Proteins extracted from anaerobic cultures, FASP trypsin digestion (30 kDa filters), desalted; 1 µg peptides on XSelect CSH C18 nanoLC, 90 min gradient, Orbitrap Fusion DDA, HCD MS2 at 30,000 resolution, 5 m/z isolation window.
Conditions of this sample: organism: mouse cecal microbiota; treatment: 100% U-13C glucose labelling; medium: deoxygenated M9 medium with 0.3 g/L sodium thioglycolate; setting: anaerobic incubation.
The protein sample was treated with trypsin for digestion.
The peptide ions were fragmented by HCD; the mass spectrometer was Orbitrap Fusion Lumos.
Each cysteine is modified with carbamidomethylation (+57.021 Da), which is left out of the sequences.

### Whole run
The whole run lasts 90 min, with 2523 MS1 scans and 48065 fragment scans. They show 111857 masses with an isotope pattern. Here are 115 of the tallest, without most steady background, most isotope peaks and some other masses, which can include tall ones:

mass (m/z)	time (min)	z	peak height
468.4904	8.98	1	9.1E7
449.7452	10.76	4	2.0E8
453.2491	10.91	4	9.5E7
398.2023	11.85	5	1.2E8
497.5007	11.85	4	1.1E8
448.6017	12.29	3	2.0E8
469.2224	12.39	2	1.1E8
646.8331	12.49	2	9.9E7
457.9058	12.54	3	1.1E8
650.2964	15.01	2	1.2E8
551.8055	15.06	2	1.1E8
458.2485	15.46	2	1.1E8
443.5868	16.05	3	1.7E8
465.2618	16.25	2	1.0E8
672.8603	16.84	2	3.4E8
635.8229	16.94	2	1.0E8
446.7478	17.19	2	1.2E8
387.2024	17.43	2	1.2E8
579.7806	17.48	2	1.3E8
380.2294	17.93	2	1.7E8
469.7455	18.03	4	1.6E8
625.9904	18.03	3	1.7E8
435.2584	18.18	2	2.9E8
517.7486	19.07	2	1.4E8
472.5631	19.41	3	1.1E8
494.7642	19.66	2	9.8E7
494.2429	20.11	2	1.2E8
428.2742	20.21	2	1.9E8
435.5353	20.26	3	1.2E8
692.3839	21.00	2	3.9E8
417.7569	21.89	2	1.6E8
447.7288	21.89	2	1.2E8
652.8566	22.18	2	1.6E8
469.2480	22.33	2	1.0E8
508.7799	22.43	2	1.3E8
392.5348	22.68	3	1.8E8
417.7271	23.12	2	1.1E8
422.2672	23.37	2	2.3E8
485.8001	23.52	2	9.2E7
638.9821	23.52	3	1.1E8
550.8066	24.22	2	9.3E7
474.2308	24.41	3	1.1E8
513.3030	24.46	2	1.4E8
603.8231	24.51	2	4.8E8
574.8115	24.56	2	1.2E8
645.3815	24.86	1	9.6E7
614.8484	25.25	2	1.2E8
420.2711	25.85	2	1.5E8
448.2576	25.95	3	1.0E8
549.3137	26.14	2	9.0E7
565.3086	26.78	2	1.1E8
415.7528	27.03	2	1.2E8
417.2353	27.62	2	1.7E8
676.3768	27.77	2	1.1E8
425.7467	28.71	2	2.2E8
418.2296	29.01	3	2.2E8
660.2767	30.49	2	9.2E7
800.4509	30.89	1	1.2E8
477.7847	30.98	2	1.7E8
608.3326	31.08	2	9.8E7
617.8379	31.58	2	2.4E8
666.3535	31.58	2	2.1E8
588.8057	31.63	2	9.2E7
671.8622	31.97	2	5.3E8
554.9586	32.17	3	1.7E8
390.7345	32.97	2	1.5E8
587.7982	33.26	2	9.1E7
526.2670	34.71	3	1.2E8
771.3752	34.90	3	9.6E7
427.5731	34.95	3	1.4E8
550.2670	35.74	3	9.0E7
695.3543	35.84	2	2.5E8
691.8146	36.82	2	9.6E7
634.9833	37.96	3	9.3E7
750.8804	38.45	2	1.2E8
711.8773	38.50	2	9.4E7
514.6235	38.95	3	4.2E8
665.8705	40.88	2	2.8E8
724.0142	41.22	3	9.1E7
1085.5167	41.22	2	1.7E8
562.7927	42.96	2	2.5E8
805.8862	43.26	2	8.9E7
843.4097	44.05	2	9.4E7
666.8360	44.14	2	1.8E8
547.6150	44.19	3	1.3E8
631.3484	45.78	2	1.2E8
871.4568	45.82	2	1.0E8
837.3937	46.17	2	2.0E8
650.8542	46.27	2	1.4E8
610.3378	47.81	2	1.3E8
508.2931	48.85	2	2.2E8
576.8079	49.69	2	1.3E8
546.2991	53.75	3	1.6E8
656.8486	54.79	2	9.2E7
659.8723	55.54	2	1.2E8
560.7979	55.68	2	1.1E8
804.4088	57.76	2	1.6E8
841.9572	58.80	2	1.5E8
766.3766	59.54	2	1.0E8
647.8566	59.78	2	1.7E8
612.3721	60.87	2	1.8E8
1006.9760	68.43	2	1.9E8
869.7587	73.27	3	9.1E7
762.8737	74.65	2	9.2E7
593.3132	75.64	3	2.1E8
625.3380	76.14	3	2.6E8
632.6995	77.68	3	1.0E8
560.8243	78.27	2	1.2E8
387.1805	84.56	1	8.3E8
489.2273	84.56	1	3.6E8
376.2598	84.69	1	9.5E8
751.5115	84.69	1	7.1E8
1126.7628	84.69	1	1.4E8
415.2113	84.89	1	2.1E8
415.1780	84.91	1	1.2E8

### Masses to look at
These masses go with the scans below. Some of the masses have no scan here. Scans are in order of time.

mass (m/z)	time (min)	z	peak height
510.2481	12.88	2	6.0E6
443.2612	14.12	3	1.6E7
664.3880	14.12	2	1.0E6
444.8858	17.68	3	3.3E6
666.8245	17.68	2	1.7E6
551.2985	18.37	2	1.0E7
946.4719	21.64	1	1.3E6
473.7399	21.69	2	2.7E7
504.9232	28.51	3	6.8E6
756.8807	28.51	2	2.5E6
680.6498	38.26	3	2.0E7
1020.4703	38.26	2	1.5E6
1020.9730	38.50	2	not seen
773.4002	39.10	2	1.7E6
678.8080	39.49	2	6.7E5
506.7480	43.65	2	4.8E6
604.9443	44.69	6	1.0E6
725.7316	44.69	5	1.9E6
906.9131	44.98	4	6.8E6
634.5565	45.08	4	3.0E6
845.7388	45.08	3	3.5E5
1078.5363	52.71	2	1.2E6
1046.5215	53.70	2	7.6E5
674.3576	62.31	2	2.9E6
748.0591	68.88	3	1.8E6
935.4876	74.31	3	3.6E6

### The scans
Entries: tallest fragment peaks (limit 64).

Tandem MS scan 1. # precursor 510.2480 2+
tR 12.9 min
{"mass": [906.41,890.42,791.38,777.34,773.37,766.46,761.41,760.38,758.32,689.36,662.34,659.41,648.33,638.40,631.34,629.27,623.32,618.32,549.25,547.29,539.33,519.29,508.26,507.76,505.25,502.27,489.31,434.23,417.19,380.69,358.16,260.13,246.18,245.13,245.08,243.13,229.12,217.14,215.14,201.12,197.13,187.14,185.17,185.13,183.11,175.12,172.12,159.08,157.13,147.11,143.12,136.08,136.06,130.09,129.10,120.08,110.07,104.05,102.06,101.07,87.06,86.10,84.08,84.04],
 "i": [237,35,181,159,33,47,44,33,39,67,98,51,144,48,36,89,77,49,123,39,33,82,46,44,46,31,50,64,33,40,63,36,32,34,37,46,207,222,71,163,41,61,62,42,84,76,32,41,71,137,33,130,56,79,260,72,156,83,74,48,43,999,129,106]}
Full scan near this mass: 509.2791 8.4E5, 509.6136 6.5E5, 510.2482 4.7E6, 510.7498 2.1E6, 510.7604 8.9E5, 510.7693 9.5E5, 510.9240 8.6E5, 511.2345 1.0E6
Annotation: 147.11 y1+ +K | 434.23 y4+ +SAE | 549.25 y5+ +D | 662.34 y6+ +I | 791.38 y7+ +E | 906.41 y8+ +D | 229.12 b2+ +ID | 358.16 b3+ +E | 129.10 y1-H2O+ | 130.09 y1-NH3+ | 773.37 y7-H2O+ | 201.12 a2+ | 159.08 internal-SA | 215.14 internal-EI-CO | 243.13 internal-EI | 245.08 internal-DE | 84.04 Imm-E-H2O | 84.08 Imm-K-NH3 | 86.10 Imm-L/I | 102.06 Imm-E
Best match: IDEIDSAEK - very strong

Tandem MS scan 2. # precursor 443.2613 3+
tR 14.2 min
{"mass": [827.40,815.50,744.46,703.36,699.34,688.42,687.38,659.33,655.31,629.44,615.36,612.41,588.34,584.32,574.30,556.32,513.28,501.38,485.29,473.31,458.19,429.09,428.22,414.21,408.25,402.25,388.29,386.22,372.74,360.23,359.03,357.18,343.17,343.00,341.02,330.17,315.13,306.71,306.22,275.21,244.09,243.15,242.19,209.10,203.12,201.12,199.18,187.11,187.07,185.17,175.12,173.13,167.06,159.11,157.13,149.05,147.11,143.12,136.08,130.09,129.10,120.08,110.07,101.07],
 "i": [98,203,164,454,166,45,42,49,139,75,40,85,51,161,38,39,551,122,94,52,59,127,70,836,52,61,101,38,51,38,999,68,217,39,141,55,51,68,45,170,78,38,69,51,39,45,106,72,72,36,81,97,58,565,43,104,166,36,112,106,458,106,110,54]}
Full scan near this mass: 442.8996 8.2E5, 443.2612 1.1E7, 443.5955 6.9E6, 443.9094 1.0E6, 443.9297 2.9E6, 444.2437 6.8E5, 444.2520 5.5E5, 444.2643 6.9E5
Annotation: 147.11 y1+ +K | 275.21 y2+ +K | 388.29 y3+ +I | 501.38 y4+ +L | 629.44 y5+ +Q | 744.46 y6+ +D | 372.74 y6++ | 815.50 y7+ +A | 408.25 y7++ | 343.17 b3+ +RAD | 414.21 b4+ +A | 513.28 b5+ +V | 584.32 b6+ +A | 699.34 b7+ +D | 827.40 b8+ +Q | 129.10 y1-H2O+ | 130.09 y1-NH3+ | 612.41 y5-NH3+ | 306.71 y5-NH3++ | 386.22 a4+ | 485.29 a5+ | 556.32 a6+ | 315.13 internal-ADQ | 357.18 internal-DQL | 428.22 internal-ADQL | 101.07 Imm-Q
Best match: RADAVADQLIKK - very strong

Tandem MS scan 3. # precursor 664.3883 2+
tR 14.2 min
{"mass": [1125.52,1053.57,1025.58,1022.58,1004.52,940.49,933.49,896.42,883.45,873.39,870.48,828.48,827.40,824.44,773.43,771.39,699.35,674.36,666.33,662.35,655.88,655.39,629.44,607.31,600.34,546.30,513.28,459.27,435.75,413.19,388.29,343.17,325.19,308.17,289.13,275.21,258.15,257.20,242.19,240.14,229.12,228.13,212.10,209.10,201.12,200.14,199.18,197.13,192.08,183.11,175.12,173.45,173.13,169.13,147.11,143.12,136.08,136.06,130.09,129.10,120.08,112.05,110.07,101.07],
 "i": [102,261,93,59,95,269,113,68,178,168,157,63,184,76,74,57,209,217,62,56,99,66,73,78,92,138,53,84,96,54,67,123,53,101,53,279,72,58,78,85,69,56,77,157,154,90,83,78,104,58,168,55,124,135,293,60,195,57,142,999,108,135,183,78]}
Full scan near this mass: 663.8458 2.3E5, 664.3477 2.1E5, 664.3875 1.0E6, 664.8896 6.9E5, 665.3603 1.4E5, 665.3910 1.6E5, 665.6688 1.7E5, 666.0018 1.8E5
The same neutral mass as scan 2, in a different charge state and at about the same time. Shared peaks include that scan's b3+, b5+, b7+, b8+, y1+, y2+, y3+ and y5+.
Annotation: 147.11 y1+ +K | 275.21 y2+ +K | 388.29 y3+ +I | 629.44 y5+ +QL | 343.17 b3+ +RAD | 513.28 b5+ +AV | 699.35 b7+ +AD | 827.40 b8+ +Q | 940.49 b9+ +L | 1053.57 b10+ +I | 129.10 y1-H2O+ | 130.09 y1-NH3+ | 257.20 y2-H2O+ | 1025.58 a10+ | 655.39 parent-H2O++ | 655.88 parent-NH3++ | 101.07 Imm-Q
Best match: RADAVADQLIKK - very strong

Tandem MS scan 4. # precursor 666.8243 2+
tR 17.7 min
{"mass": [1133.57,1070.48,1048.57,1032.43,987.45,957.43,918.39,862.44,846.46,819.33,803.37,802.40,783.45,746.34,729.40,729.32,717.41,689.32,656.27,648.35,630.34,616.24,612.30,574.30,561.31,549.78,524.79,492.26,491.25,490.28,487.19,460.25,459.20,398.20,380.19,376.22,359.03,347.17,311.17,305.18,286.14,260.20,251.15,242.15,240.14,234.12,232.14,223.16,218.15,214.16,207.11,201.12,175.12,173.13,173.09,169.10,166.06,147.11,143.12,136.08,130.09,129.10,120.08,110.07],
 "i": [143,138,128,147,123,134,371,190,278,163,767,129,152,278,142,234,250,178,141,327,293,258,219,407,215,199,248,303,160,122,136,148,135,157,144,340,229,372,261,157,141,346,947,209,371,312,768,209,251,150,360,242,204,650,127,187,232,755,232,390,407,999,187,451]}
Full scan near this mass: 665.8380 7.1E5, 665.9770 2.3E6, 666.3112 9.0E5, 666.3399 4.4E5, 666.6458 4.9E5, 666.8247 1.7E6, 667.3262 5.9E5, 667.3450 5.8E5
Annotation: 147.11 y1+ +K | 218.15 y2+ +A | 305.18 y3+ +S | 376.22 y4+ +A | 491.25 y5+ +D | 717.41 y7+ +LI | 846.46 y8+ +E | 492.26 y9++ +H | 549.78 y10++ +D | 487.19 b4+ | 616.24 b5+ +E | 729.32 b6+ +L | 957.43 b8+ +ID | 129.10 y1-H2O+ | 130.09 y1-NH3+ | 201.12 y2-NH3+ | 207.11 a2+ | 459.20 a4+ | 380.19 internal-HEL | 110.07 Imm-H | 136.08 Imm-Y
Best match: AYDHELIDASAK - very strong

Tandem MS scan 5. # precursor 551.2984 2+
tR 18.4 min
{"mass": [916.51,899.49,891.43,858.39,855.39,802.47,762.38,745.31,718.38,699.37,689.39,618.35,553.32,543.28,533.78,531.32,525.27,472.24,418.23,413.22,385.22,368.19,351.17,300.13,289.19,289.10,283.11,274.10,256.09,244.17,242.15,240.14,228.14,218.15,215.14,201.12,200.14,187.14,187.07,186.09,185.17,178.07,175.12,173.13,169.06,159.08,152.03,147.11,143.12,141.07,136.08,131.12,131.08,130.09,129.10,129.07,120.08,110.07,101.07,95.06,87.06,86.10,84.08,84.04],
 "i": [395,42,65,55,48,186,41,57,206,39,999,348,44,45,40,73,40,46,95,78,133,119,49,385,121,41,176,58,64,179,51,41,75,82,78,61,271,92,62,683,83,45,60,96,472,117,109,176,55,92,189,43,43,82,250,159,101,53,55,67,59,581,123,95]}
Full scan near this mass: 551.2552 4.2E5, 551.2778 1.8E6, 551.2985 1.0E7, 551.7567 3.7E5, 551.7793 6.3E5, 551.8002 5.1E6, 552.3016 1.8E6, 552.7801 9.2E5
Annotation: 147.11 y1+ +K | 218.15 y2+ +A | 289.19 y3+ +A | 418.23 y4+ +E | 531.32 y5+ +L | 618.35 y6+ +S | 689.39 y7+ +A | 802.47 y8+ +I | 916.51 y9+ +N | 186.09 b2+ +GQ | 300.13 b3+ +N | 413.22 b4+ +I | 129.10 y1-H2O+ | 130.09 y1-NH3+ | 200.14 y2-H2O+ | 201.12 y2-NH3+ | 899.49 y9-NH3+ | 169.06 b2-NH3+ | 283.11 b3-NH3+ | 385.22 a4+ | 131.08 internal-AS-CO | 141.07 internal-AS-H2O | 159.08 internal-AS | 228.14 internal-NI | 84.04 Imm-E-H2O | 84.08 Imm-K-NH3 | 86.10 Imm-L/I | 87.06 Imm-N | 101.07 Imm-Q
Best match: GQNIASLEAAK - very strong

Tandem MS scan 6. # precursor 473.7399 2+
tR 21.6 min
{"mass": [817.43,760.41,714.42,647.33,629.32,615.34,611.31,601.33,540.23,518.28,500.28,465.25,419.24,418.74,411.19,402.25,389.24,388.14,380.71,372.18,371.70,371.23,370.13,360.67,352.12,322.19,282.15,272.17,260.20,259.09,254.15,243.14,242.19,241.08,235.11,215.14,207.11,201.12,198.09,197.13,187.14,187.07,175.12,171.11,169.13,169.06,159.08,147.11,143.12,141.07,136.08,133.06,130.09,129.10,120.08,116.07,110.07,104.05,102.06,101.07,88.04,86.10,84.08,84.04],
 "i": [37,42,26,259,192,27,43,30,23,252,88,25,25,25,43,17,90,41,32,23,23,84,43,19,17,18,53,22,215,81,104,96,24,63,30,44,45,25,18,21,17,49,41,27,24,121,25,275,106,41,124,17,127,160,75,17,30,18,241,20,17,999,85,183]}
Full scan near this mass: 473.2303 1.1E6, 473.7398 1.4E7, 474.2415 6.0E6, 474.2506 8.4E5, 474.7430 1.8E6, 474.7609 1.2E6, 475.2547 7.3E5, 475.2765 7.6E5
Annotation: 147.11 y1+ +K | 260.20 y2+ +L | 389.24 y3+ +E | 518.28 y4+ +E | 647.33 y5+ +E | 760.41 y6+ +L | 380.71 y6++ | 817.43 y7+ +G | 187.07 b2+ +EG | 129.10 y1-H2O+ | 130.09 y1-NH3+ | 242.19 y2-H2O+ | 371.23 y3-H2O+ | 500.28 y4-H2O+ | 629.32 y5-H2O+ | 371.70 y6-H2O++ | 169.06 b2-H2O+ | 282.15 b3-H2O+ | 411.19 b4-H2O+ | 540.23 b5-H2O+ | 102.06 a1+ | 159.08 a2+ | 143.12 internal-GL-CO | 171.11 internal-GL | 215.14 internal-LE-CO | 241.08 internal-EE-H2O | 243.14 internal-LE | 259.09 internal-EE | 370.13 internal-EEE-H2O | 372.18 internal-LEE | 388.14 internal-EEE | 84.04 Imm-E-H2O | 84.08 Imm-K-NH3 | 86.10 Imm-L/I
Best match: EGLEEELK - very strong

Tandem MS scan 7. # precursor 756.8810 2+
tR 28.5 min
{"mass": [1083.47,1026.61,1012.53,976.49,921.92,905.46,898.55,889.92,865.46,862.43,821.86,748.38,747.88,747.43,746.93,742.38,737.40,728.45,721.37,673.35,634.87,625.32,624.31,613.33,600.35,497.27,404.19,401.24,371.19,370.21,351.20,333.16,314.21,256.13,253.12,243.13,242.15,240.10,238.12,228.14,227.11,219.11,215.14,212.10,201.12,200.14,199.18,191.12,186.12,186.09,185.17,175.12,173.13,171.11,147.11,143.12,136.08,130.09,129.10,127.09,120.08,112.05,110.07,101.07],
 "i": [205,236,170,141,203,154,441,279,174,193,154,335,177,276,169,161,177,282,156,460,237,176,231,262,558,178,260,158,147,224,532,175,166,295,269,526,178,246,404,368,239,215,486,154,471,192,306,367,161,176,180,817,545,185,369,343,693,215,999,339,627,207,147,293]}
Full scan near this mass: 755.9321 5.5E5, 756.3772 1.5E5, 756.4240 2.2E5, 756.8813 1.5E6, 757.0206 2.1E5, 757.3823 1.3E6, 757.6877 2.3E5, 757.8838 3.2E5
Annotation: 175.12 y1+ +R | 624.31 y5+ | 737.40 y6+ +L | 865.46 y7+ +Q | 1012.53 y8+ +F | 976.49 b8+ | 227.11 b2-NH3+ | 747.88 parent-H2O++ | 748.38 parent-NH3++ | 101.07 Imm-Q | 120.08 Imm-F
Best match: SREQFQLSSFQR - very strong

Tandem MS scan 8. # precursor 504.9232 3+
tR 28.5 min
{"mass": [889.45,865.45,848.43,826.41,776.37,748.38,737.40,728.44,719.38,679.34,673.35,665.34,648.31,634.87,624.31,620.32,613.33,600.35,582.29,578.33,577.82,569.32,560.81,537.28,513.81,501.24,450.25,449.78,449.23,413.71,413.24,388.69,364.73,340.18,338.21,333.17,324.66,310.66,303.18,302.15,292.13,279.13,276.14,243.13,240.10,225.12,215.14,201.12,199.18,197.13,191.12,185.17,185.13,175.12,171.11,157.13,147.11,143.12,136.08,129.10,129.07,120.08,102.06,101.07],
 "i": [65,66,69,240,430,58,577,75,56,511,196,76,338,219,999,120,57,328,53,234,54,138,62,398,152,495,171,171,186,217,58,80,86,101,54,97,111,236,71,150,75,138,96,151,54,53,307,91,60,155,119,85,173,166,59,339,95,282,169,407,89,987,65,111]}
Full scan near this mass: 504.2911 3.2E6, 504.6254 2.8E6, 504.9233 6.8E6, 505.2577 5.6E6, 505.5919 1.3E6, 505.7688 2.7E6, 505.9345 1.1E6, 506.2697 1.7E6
The same neutral mass as scan 7, at another charge and at about the same time. The peaks in common include that scan's y1+, y5+, y6+ and y7+.
Annotation: 175.12 y1+ +R | 303.18 y2+ +Q | 450.25 y3+ +F | 537.28 y4+ +S | 624.31 y5+ +S | 737.40 y6+ +L | 865.45 y7+ +Q | 501.24 b4+ | 648.31 b5+ +F | 324.66 b5++ | 776.37 b6+ +Q | 388.69 b6++ | 889.45 b7+ +L | 719.38 y6-H2O+ | 848.43 y7-NH3+ | 620.32 a5+ | 748.38 a6+ | 201.12 internal-LS | 276.14 internal-QF | 101.07 Imm-Q | 102.06 Imm-E | 120.08 Imm-F
Best match: SREQFQLSSFQR - very strong

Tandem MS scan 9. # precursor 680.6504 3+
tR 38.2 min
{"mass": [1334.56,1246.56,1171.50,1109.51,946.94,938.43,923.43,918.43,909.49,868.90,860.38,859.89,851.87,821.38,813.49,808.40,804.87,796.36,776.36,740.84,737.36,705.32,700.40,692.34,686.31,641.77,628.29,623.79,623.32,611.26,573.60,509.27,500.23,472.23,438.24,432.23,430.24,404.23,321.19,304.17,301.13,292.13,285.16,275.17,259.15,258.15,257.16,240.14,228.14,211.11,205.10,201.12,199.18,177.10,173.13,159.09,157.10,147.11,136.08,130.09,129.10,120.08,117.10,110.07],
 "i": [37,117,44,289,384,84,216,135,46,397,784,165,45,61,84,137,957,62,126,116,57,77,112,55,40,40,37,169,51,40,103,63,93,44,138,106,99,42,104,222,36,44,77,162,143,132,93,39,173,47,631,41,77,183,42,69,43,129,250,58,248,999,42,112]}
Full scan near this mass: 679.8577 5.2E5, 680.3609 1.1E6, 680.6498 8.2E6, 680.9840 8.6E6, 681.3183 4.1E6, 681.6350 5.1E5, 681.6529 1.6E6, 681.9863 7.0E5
Annotation: 147.11 y1+ +K | 275.17 y2+ +Q | 438.24 y3+ +Y | 509.27 y4+ +A | 623.32 y5+ +N | 737.36 y6+ +N | 808.40 y7+ +A | 923.43 y8+ +D | 1109.51 y9+ +W | 1246.56 y10+ +H | 623.79 y10++ | 705.32 y11++ +Y | 740.84 y12++ +A | 776.36 y13++ +A | 804.87 y14++ +G | 868.90 y15++ +Q | 918.43 y16++ +V | 946.94 y17++ +G | 205.10 b2+ +FG | 304.17 b3+ +V | 432.23 b4+ +Q | 129.10 y1-H2O+ | 130.09 y1-NH3+ | 257.16 y2-H2O+ | 258.15 y2-NH3+ | 211.11 y3-NH3++ | 796.36 y14-NH3++ | 859.89 y15-H2O++ | 860.38 y15-NH3++ | 177.10 a2+ | 404.23 a4+ | 157.10 internal-GV | 228.14 internal-VQ | 285.16 internal-GVQ | 292.13 internal-YQ | 301.13 internal-YH | 110.07 Imm-H | 120.08 Imm-F | 136.08 Imm-Y | 159.09 Imm-W
Best match: FGVQGAAYHWDANNAYQK - very strong

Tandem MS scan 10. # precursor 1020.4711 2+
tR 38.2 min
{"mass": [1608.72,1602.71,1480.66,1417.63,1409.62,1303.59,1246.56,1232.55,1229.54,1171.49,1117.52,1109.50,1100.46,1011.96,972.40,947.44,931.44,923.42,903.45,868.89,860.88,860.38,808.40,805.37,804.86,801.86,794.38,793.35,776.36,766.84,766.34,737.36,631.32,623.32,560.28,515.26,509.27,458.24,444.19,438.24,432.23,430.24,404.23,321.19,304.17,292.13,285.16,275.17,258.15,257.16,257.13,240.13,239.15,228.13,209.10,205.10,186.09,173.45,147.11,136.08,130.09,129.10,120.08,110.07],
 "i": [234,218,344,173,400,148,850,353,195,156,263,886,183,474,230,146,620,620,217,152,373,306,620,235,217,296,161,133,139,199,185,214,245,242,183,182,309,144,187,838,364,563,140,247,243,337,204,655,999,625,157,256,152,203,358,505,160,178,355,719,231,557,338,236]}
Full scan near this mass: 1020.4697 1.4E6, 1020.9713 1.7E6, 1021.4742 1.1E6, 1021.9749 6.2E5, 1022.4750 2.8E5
The same neutral mass as scan 9, in a different charge state and at about the same time. Recurring here: that scan's y5+, y6+, y7+, y8+, y9+, y10+, y14++ and y15++.
Annotation: 147.11 y1+ +K | 275.17 y2+ +Q | 438.24 y3+ +Y | 509.27 y4+ +A | 623.32 y5+ +N | 737.36 y6+ +N | 808.40 y7+ +A | 923.42 y8+ +D | 1109.50 y9+ +W | 1246.56 y10+ +H | 1409.62 y11+ +Y | 1480.66 y12+ +A | 1608.72 y14+ +GA | 804.86 y14++ | 868.89 y15++ +Q | 205.10 b2+ +FG | 304.17 b3+ +V | 432.23 b4+ +Q | 560.28 b6+ +GA | 631.32 b7+ +A | 794.38 b8+ +Y | 931.44 b9+ +H | 1117.52 b10+ +W | 1232.55 b11+ +D | 1303.59 b12+ +A | 1417.63 b13+ +N | 766.34 b14++ +N | 1602.71 b15+ +A | 801.86 b15++ | 129.10 y1-H2O+ | 130.09 y1-NH3+ | 257.16 y2-H2O+ | 258.15 y2-NH3+ | 1229.54 y10-NH3+ | 860.38 y15-NH3++ | 793.35 b15-NH3++ | 404.23 a4+ | 903.45 a9+ | 1011.96 parent-NH3++ | 186.09 internal-QG | 228.13 internal-VQ | 257.13 internal-QGA | 285.16 internal-GVQ | 292.13 internal-YQ | 110.07 Imm-H | 120.08 Imm-F | 136.08 Imm-Y | 766.84 b14++ 13C | 805.37 y14++ 13C | 860.88 y15-NH3++ 13C
Best match: FGVQGAAYHWDANNAYQK - very strong

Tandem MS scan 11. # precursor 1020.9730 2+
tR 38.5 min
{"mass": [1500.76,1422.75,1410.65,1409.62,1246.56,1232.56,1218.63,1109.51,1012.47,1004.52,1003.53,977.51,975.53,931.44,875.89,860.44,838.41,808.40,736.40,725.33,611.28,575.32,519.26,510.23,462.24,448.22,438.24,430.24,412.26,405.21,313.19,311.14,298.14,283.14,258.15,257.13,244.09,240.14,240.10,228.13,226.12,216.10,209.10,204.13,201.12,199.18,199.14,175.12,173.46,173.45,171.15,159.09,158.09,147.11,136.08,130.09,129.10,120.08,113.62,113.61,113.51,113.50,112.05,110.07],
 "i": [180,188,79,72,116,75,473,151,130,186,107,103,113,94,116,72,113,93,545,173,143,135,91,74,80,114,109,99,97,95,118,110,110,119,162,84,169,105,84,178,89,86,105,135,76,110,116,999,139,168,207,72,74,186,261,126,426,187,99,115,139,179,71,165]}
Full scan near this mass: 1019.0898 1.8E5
Annotation: 147.11 y1+ +K | 438.24 y3+ +YQ | 808.40 y7+ | 1109.51 y9+ +WD | 1246.56 y10+ +H | 1409.62 y11+ +Y | 931.44 b9+ | 1232.56 b11+ +WD | 129.10 y1-H2O+ | 130.09 y1-NH3+ | 258.15 y2-NH3+ | 110.07 Imm-H | 120.08 Imm-F | 136.08 Imm-Y | 159.09 Imm-W
Best match: FGVQGAAYHWDANNAYQK with an M+1 precursor - strong

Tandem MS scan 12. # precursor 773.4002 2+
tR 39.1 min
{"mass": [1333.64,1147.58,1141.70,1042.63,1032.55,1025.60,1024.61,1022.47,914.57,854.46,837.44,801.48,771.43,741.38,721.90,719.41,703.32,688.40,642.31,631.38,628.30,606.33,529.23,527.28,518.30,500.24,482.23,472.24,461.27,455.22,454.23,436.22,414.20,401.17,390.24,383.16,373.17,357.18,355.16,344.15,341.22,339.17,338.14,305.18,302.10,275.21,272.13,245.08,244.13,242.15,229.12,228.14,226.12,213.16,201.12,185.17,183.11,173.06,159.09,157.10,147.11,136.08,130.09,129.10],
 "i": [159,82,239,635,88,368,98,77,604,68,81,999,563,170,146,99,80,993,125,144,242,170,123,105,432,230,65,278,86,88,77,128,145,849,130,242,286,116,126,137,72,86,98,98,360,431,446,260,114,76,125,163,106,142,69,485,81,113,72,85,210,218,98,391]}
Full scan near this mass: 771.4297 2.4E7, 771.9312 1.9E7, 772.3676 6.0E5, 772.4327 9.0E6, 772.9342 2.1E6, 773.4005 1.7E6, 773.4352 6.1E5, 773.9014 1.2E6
Annotation: 147.11 y1+ +K | 305.18 y3+ +SA | 436.22 y4+ +M | 606.33 y6+ +GI | 719.41 y7+ +L | 1032.55 y10+ +GQQ | 1147.58 y11+ +D | 1333.64 y13+ +GE | 213.16 b2+ +VI | 129.10 y1-H2O+ | 130.09 y1-NH3+ | 201.12 y2-NH3+ | 185.17 a2+
Best match: VIGEDGQQLGIMSAK - strong

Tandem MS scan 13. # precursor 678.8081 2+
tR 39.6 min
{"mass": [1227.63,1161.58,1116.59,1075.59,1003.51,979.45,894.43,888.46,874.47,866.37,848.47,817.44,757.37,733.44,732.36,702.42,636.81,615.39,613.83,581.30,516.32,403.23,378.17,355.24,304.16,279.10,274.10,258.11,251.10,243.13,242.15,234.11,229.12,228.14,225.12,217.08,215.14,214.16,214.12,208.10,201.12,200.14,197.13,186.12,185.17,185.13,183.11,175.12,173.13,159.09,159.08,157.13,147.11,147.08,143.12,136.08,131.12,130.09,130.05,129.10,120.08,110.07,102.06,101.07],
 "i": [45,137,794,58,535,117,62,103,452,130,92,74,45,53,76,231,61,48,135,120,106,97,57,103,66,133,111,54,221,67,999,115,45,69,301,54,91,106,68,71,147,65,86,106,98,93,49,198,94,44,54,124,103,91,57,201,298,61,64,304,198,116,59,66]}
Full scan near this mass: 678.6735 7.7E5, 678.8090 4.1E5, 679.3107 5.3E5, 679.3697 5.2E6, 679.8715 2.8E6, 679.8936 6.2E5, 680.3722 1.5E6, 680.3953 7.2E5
Annotation: 175.12 y1+ +R | 866.37 y7+ | 979.45 y8+ +L | 279.10 b2+ +DY | 378.17 b3+ +V | 251.10 a2+ | 102.06 Imm-E | 136.08 Imm-Y
Best match: DYVLSCDLESR - strong

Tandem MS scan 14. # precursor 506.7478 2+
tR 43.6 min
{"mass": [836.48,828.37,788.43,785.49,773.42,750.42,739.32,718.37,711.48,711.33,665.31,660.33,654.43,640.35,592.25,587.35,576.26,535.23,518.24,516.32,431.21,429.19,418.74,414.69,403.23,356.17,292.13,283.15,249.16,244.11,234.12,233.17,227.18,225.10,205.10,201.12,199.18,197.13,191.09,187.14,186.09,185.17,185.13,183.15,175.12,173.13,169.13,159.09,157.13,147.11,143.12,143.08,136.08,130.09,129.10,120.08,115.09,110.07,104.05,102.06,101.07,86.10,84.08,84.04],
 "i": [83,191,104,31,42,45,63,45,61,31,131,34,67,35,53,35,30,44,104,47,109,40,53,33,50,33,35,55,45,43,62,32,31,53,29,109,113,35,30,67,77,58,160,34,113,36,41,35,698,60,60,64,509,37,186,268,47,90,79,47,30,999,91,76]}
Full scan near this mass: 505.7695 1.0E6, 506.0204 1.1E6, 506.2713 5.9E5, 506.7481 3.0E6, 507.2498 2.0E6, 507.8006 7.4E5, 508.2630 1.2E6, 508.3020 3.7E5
Annotation: 431.21 y4+ | 518.24 y5+ +S | 665.31 y6+ +F | 828.37 y7+ +Y | 414.69 y7++ | 185.13 b2+ +AL | 157.13 a2+ | 205.10 internal-GF | 225.10 internal-SH | 429.19 internal-FSHG | 535.23 internal-YFSH | 86.10 Imm-L/I | 110.07 Imm-H | 120.08 Imm-F | 136.08 Imm-Y
Best match: ALYFSHGFA - moderate

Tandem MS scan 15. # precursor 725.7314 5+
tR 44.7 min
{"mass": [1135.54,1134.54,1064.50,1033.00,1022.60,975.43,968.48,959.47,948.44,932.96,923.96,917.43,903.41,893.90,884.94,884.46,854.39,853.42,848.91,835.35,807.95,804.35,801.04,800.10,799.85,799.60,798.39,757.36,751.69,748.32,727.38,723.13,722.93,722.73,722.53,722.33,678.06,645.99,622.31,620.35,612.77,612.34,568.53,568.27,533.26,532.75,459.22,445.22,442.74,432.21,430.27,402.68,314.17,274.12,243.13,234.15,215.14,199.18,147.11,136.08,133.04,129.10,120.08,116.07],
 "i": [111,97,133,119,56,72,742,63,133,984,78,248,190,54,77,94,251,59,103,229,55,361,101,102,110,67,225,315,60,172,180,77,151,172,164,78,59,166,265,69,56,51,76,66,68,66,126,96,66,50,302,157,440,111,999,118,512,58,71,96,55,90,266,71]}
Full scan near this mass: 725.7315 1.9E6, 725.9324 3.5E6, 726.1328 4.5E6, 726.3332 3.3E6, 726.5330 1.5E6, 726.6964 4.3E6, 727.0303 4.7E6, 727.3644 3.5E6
Annotation: 147.11 y1+ +K | 234.15 y2+ +S | 430.27 y4+ +PV | 442.74 y8++ | 853.42 y15++ | 1135.54 y20++ | 757.36 y20+++ | 801.04 y21+++ +M | 854.39 y22+++ +C | 903.41 y23+++ +F | 804.35 b6+ | 402.68 b6++ | 917.43 b7+ +I | 459.22 b7++ | 1064.50 b8+ +F | 532.75 b8++ | 612.77 b9++ +C | 129.10 y1-H2O+ | 133.04 a1+ | 722.33 parent-NH3^5 | 120.08 Imm-F | 533.26 b8++ 13C | 722.53 parent-NH3^5 13C | 722.73 parent-NH3^5 13C2 | 722.93 parent-NH3^5 13C3
Best match: CFRPENIFCMPDHNTPTHDQDKPIEDPVSK - strong
Probably mixed in: IEAPATPGHGISVLSPDMEEK, charge 3, m/z 726.70; its peaks: 243.13 b2+ | 314.17 b3+ | 748.32 y6+ | 835.35 y7+ | 948.44 y8+ | 1134.54 y10+

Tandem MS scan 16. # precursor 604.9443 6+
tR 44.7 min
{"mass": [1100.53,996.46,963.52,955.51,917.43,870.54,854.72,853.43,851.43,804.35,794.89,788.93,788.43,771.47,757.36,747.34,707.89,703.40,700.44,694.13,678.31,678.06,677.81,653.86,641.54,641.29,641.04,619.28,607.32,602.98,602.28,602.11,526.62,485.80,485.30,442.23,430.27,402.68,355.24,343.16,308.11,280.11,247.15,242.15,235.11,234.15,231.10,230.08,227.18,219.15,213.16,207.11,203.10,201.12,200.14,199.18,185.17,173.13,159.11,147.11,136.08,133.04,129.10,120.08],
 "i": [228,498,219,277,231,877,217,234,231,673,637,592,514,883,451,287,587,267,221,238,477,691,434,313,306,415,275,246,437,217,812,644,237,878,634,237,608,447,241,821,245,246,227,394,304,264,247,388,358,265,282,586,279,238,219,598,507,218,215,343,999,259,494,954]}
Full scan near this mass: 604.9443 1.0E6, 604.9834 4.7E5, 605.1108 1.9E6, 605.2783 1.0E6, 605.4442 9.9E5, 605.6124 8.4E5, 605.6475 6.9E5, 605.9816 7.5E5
Same neutral mass as scan 15, in a different charge state and at about the same time. Shared peaks include scan 15's b6+, b6++, b7+, y1+, y2+, y4+, y15++ and y20+++.
Annotation: 147.11 y1+ +K | 234.15 y2+ +S | 430.27 y4+ +PV | 853.43 y15++ | 602.98 y16+++ +T | 757.36 y20+++ | 308.11 b2+ +CF | 804.35 b6+ | 402.68 b6++ | 917.43 b7+ +I | 129.10 y1-H2O+ | 133.04 a1+ | 280.11 a2+ | 602.11 parent-NH3^6 | 120.08 Imm-F | 602.28 parent-NH3^6 13C
Best match: CFRPENIFCMPDHNTPTHDQDKPIEDPVSK - strong

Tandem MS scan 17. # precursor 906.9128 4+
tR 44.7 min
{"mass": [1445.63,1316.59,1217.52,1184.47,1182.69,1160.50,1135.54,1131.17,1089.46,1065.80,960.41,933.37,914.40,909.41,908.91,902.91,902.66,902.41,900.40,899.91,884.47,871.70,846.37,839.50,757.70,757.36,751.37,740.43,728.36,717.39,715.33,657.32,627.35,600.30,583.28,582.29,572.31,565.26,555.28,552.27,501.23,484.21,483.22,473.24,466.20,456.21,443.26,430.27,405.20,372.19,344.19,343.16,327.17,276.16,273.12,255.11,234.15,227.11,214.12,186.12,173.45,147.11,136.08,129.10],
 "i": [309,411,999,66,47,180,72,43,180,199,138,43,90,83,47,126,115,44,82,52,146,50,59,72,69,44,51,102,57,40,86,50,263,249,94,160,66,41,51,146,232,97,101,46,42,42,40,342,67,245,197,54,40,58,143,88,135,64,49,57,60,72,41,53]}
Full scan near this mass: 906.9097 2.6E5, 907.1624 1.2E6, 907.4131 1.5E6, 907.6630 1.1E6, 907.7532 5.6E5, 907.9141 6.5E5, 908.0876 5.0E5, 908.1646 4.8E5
The same neutral mass as scan 16, in a different charge state and at about the same time. Shared peaks include that scan's y1+, y2+, y4+ and y20+++.
Annotation: 147.11 y1+ +K | 234.15 y2+ +S | 430.27 y4+ +PV | 884.47 y8+ | 1135.54 y20++ | 757.36 y20+++ | 960.41 b15++ | 871.70 b21+++ | 914.40 b22+++ +K | 1065.80 b26+++ | 1131.17 b28+++ +PV | 129.10 y1-H2O+ | 900.40 b7-NH3+ | 902.41 parent-H2O++++ | 902.66 parent-NH3++++ | 372.19 internal-QDK | 552.27 internal-PIEDP | 757.70 y20+++ 13C | 902.91 parent-NH3++++ 13C
Best match: CFRPENIFCMPDHNTPTHDQDKPIEDPVSK - weak
Probably mixed in: NMSSEYHAYTPDVDNGTVIPSPQAK, charge 3, m/z 907.75; its peaks: 443.26 y4+ | 627.35 y6+ | 740.43 y7+ | 839.50 y8+ | 1184.47 b10+

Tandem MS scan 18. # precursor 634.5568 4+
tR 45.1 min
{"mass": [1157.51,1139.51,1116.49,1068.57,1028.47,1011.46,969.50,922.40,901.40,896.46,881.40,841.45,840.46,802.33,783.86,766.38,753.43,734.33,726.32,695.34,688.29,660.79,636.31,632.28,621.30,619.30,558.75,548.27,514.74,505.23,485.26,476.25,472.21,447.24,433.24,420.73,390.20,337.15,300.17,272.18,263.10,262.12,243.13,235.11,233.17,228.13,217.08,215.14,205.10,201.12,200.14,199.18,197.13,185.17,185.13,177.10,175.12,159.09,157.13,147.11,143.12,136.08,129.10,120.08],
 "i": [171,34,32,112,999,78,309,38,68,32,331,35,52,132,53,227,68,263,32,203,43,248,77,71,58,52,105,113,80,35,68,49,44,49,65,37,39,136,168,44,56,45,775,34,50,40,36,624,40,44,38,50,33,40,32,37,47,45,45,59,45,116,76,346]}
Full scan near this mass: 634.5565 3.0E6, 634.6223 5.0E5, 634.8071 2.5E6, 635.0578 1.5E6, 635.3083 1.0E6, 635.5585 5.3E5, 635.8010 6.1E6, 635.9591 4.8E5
Annotation: 175.12 y1+ +R | 472.21 y3+ +HC | 688.29 y5+ +SE | 802.33 y6+ +N | 901.40 y7+ +V | 1116.49 y9+ +SQ | 558.75 y9++ | 632.28 y10++ +F | 660.79 y11++ +G | 734.33 y12++ +F | 783.86 y13++ +V | 753.43 b7+ | 840.46 b8+ +S | 420.73 b8++ | 969.50 b9+ +E | 485.26 b9++ | 1068.57 b10+ +V | 476.25 b9-H2O++ | 143.12 a2+ | 120.08 Imm-F
Best match: LGRPLTDSEVFGFSQVNSEHCR - very strong

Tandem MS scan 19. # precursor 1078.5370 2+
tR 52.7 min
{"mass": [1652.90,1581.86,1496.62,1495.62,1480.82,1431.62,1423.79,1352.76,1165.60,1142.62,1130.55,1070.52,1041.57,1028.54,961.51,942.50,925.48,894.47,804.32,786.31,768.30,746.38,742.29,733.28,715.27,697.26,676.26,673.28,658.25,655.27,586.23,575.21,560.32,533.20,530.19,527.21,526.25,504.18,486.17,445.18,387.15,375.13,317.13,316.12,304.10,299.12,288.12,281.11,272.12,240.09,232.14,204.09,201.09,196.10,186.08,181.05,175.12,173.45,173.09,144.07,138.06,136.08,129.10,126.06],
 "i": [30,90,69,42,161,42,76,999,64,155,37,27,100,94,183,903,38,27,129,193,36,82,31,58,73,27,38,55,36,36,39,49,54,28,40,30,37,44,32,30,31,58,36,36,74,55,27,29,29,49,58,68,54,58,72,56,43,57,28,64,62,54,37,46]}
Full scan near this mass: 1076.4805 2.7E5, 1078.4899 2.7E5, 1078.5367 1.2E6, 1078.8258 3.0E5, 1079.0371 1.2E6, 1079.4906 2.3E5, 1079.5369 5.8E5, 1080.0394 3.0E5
Annotation: 175.12 y1+ +R | 232.14 y2+ +G | 1142.62 y11+ | 1352.76 y13+ +PI | 1423.79 y14+ +A | 1480.82 y15+ +G | 1581.86 y16+ +T | 1652.90 y17+ +A | 304.10 b3+ +GMD | 375.13 b4+ +A | 504.18 b5+ +E | 575.21 b6+ +A | 676.26 b7+ +T | 733.28 b8+ +G | 804.32 b9+ +A | 486.17 b5-H2O+ | 658.25 b7-H2O+ | 715.27 b8-H2O+ | 786.31 b9-H2O+ | 173.09 internal-AT | 201.09 internal-AE | 272.12 internal-AEA | 316.12 internal-DAE | 387.15 internal-DAEA
Best match: GMDAEATGAPISVPVGEQTLGR - strong

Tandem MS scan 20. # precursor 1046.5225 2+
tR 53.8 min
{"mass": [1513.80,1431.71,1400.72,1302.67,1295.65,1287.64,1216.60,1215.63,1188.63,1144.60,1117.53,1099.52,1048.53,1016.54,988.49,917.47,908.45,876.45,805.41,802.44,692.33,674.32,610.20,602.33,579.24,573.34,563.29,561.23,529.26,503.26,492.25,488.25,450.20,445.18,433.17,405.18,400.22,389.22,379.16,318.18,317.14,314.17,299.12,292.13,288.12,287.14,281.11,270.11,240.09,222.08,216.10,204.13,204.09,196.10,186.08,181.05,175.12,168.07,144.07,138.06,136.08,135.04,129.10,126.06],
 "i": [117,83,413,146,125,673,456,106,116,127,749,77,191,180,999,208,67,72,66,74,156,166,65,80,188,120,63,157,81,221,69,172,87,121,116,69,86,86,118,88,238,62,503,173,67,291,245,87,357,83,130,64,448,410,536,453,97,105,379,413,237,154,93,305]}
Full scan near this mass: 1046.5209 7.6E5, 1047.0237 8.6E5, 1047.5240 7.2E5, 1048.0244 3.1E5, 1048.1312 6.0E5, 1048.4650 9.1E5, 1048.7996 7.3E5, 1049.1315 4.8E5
Annotation: none
Best match: unknown

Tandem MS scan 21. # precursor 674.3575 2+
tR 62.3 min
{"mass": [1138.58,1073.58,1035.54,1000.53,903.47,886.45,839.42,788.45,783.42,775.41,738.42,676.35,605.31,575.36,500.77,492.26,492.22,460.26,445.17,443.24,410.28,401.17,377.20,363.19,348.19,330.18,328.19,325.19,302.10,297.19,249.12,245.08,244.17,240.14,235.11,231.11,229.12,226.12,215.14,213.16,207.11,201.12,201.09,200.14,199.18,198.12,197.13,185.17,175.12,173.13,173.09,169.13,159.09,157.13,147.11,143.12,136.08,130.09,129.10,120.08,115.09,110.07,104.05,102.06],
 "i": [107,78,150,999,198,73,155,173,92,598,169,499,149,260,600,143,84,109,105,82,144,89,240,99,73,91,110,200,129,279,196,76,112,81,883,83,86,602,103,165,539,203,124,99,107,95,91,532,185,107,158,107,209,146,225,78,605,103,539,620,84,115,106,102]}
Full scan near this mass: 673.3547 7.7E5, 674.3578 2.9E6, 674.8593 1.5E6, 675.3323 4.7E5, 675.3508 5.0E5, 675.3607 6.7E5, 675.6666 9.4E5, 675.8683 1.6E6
Annotation: 175.12 y1+ +R | 377.20 y3+ +AM | 492.22 y4+ +D | 605.31 y5+ +L | 676.35 y6+ +A | 775.41 y7+ +V | 903.47 y8+ +Q | 1000.53 y9+ +P | 500.77 y9++ | 235.11 b2+ +YA | 348.19 b3+ +L | 886.45 y8-NH3+ | 443.24 y8-H2O++ | 492.26 y9-NH3++ | 330.18 b3-H2O+ | 207.11 a2+ | 198.12 internal-PQ-CO | 201.12 internal-LD-CO | 226.12 internal-PQ | 229.12 internal-LD | 325.19 internal-PQV | 104.05 Imm-M | 136.08 Imm-Y
Best match: YALPQVALDAMR - very strong

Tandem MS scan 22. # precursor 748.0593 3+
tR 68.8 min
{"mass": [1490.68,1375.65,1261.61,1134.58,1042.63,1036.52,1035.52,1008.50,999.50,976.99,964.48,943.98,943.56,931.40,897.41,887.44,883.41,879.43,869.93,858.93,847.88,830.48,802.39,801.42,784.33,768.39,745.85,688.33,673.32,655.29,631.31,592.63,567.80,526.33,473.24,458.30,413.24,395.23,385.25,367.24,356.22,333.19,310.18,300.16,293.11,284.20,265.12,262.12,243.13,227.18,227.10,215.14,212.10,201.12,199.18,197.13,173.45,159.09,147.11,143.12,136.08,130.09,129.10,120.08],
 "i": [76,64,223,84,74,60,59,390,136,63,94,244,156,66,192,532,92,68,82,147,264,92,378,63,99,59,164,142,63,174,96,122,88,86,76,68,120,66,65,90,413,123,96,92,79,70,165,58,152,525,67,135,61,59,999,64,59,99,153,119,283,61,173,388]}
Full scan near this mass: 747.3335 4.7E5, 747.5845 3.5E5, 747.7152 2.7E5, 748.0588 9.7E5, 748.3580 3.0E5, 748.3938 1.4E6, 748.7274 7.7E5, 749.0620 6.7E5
Annotation: 147.11 y1+ +K | 310.18 y2+ +Y | 473.24 y3+ +Y | 673.32 y5+ +AE | 801.42 y6+ +K | 964.48 y7+ +Y | 1035.52 y8+ +A | 1261.61 y10+ +PE | 631.31 y10++ | 1375.65 y11+ +N | 688.33 y11++ | 1490.68 y12+ +D | 745.85 y12++ | 802.39 y13++ +L | 858.93 y14++ +I | 887.44 y15++ +G | 943.98 y16++ +L | 1008.50 y17++ +E | 227.18 b2+ +LI | 356.22 b3+ +E | 526.33 b5+ +LG | 129.10 y1-H2O+ | 130.09 y1-NH3+ | 999.50 y17-H2O++ | 199.18 a2+ | 212.10 internal-NP | 215.14 internal-IE-CO | 227.10 internal-PE | 243.13 internal-IE | 265.12 internal-EY-CO | 284.20 internal-LGI | 293.11 internal-EY | 300.16 internal-ELG | 413.24 internal-IELG | 136.08 Imm-Y | 1036.52 y8+ 13C
Best match: LIELGILDNPEAYKAEYYK - very strong

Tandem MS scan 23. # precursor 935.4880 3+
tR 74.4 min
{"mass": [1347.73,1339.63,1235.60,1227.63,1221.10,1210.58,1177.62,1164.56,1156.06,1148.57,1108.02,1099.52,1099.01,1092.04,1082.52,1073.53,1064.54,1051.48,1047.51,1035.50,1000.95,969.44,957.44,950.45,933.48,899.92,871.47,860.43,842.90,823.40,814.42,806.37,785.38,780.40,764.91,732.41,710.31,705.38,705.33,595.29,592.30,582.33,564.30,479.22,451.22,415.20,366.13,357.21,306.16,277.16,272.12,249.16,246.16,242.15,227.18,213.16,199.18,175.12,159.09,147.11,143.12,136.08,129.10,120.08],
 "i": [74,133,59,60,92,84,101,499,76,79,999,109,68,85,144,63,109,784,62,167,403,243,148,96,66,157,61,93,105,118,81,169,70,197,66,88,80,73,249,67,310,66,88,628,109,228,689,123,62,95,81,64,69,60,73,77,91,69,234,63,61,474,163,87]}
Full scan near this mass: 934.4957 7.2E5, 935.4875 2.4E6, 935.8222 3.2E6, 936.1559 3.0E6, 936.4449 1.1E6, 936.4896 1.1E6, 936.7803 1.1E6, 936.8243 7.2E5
Annotation: 147.11 y1+ +K | 595.29 y5+ | 710.31 y6+ +D | 823.40 y7+ +L | 1064.54 y9+ +QL | 1177.62 y10+ +I | 1347.73 y12+ +GL | 357.21 b3+ +KLD | 814.42 b15++ | 129.10 y1-H2O+ | 806.37 y7-NH3+ | 1047.51 y9-NH3+ | 136.08 Imm-Y
Best match: KLDPSSKEVDMNLGLIQLLDGNYNK - strong

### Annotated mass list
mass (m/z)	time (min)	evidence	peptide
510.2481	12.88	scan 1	IDEIDSAEK
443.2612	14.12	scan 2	RADAVADQLIKK
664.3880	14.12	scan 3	RADAVADQLIKK
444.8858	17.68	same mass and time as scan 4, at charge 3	AYDHELIDASAK
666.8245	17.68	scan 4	AYDHELIDASAK
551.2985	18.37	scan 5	GQNIASLEAAK
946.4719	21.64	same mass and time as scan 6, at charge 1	EGLEEELK
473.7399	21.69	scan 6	EGLEEELK
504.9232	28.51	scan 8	SREQFQLSSFQR
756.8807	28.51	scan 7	SREQFQLSSFQR
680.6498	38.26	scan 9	FGVQGAAYHWDANNAYQK
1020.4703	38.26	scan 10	FGVQGAAYHWDANNAYQK
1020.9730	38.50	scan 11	FGVQGAAYHWDANNAYQK with an M+1 precursor
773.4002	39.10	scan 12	VIGEDGQQLGIMSAK
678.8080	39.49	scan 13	DYVLSCDLESR
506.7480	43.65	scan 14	ALYFSHGFA (uncertain)
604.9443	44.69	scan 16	CFRPENIFCMPDHNTPTHDQDKPIEDPVSK
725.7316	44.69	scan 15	CFRPENIFCMPDHNTPTHDQDKPIEDPVSK
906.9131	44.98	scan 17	CFRPENIFCMPDHNTPTHDQDKPIEDPVSK (uncertain)
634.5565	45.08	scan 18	LGRPLTDSEVFGFSQVNSEHCR
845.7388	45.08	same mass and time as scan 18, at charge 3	LGRPLTDSEVFGFSQVNSEHCR
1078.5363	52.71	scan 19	GMDAEATGAPISVPVGEQTLGR
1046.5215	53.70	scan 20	unassigned
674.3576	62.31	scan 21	YALPQVALDAMR
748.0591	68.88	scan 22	LIELGILDNPEAYKAEYYK
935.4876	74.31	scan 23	KLDPSSKEVDMNLGLIQLLDGNYNK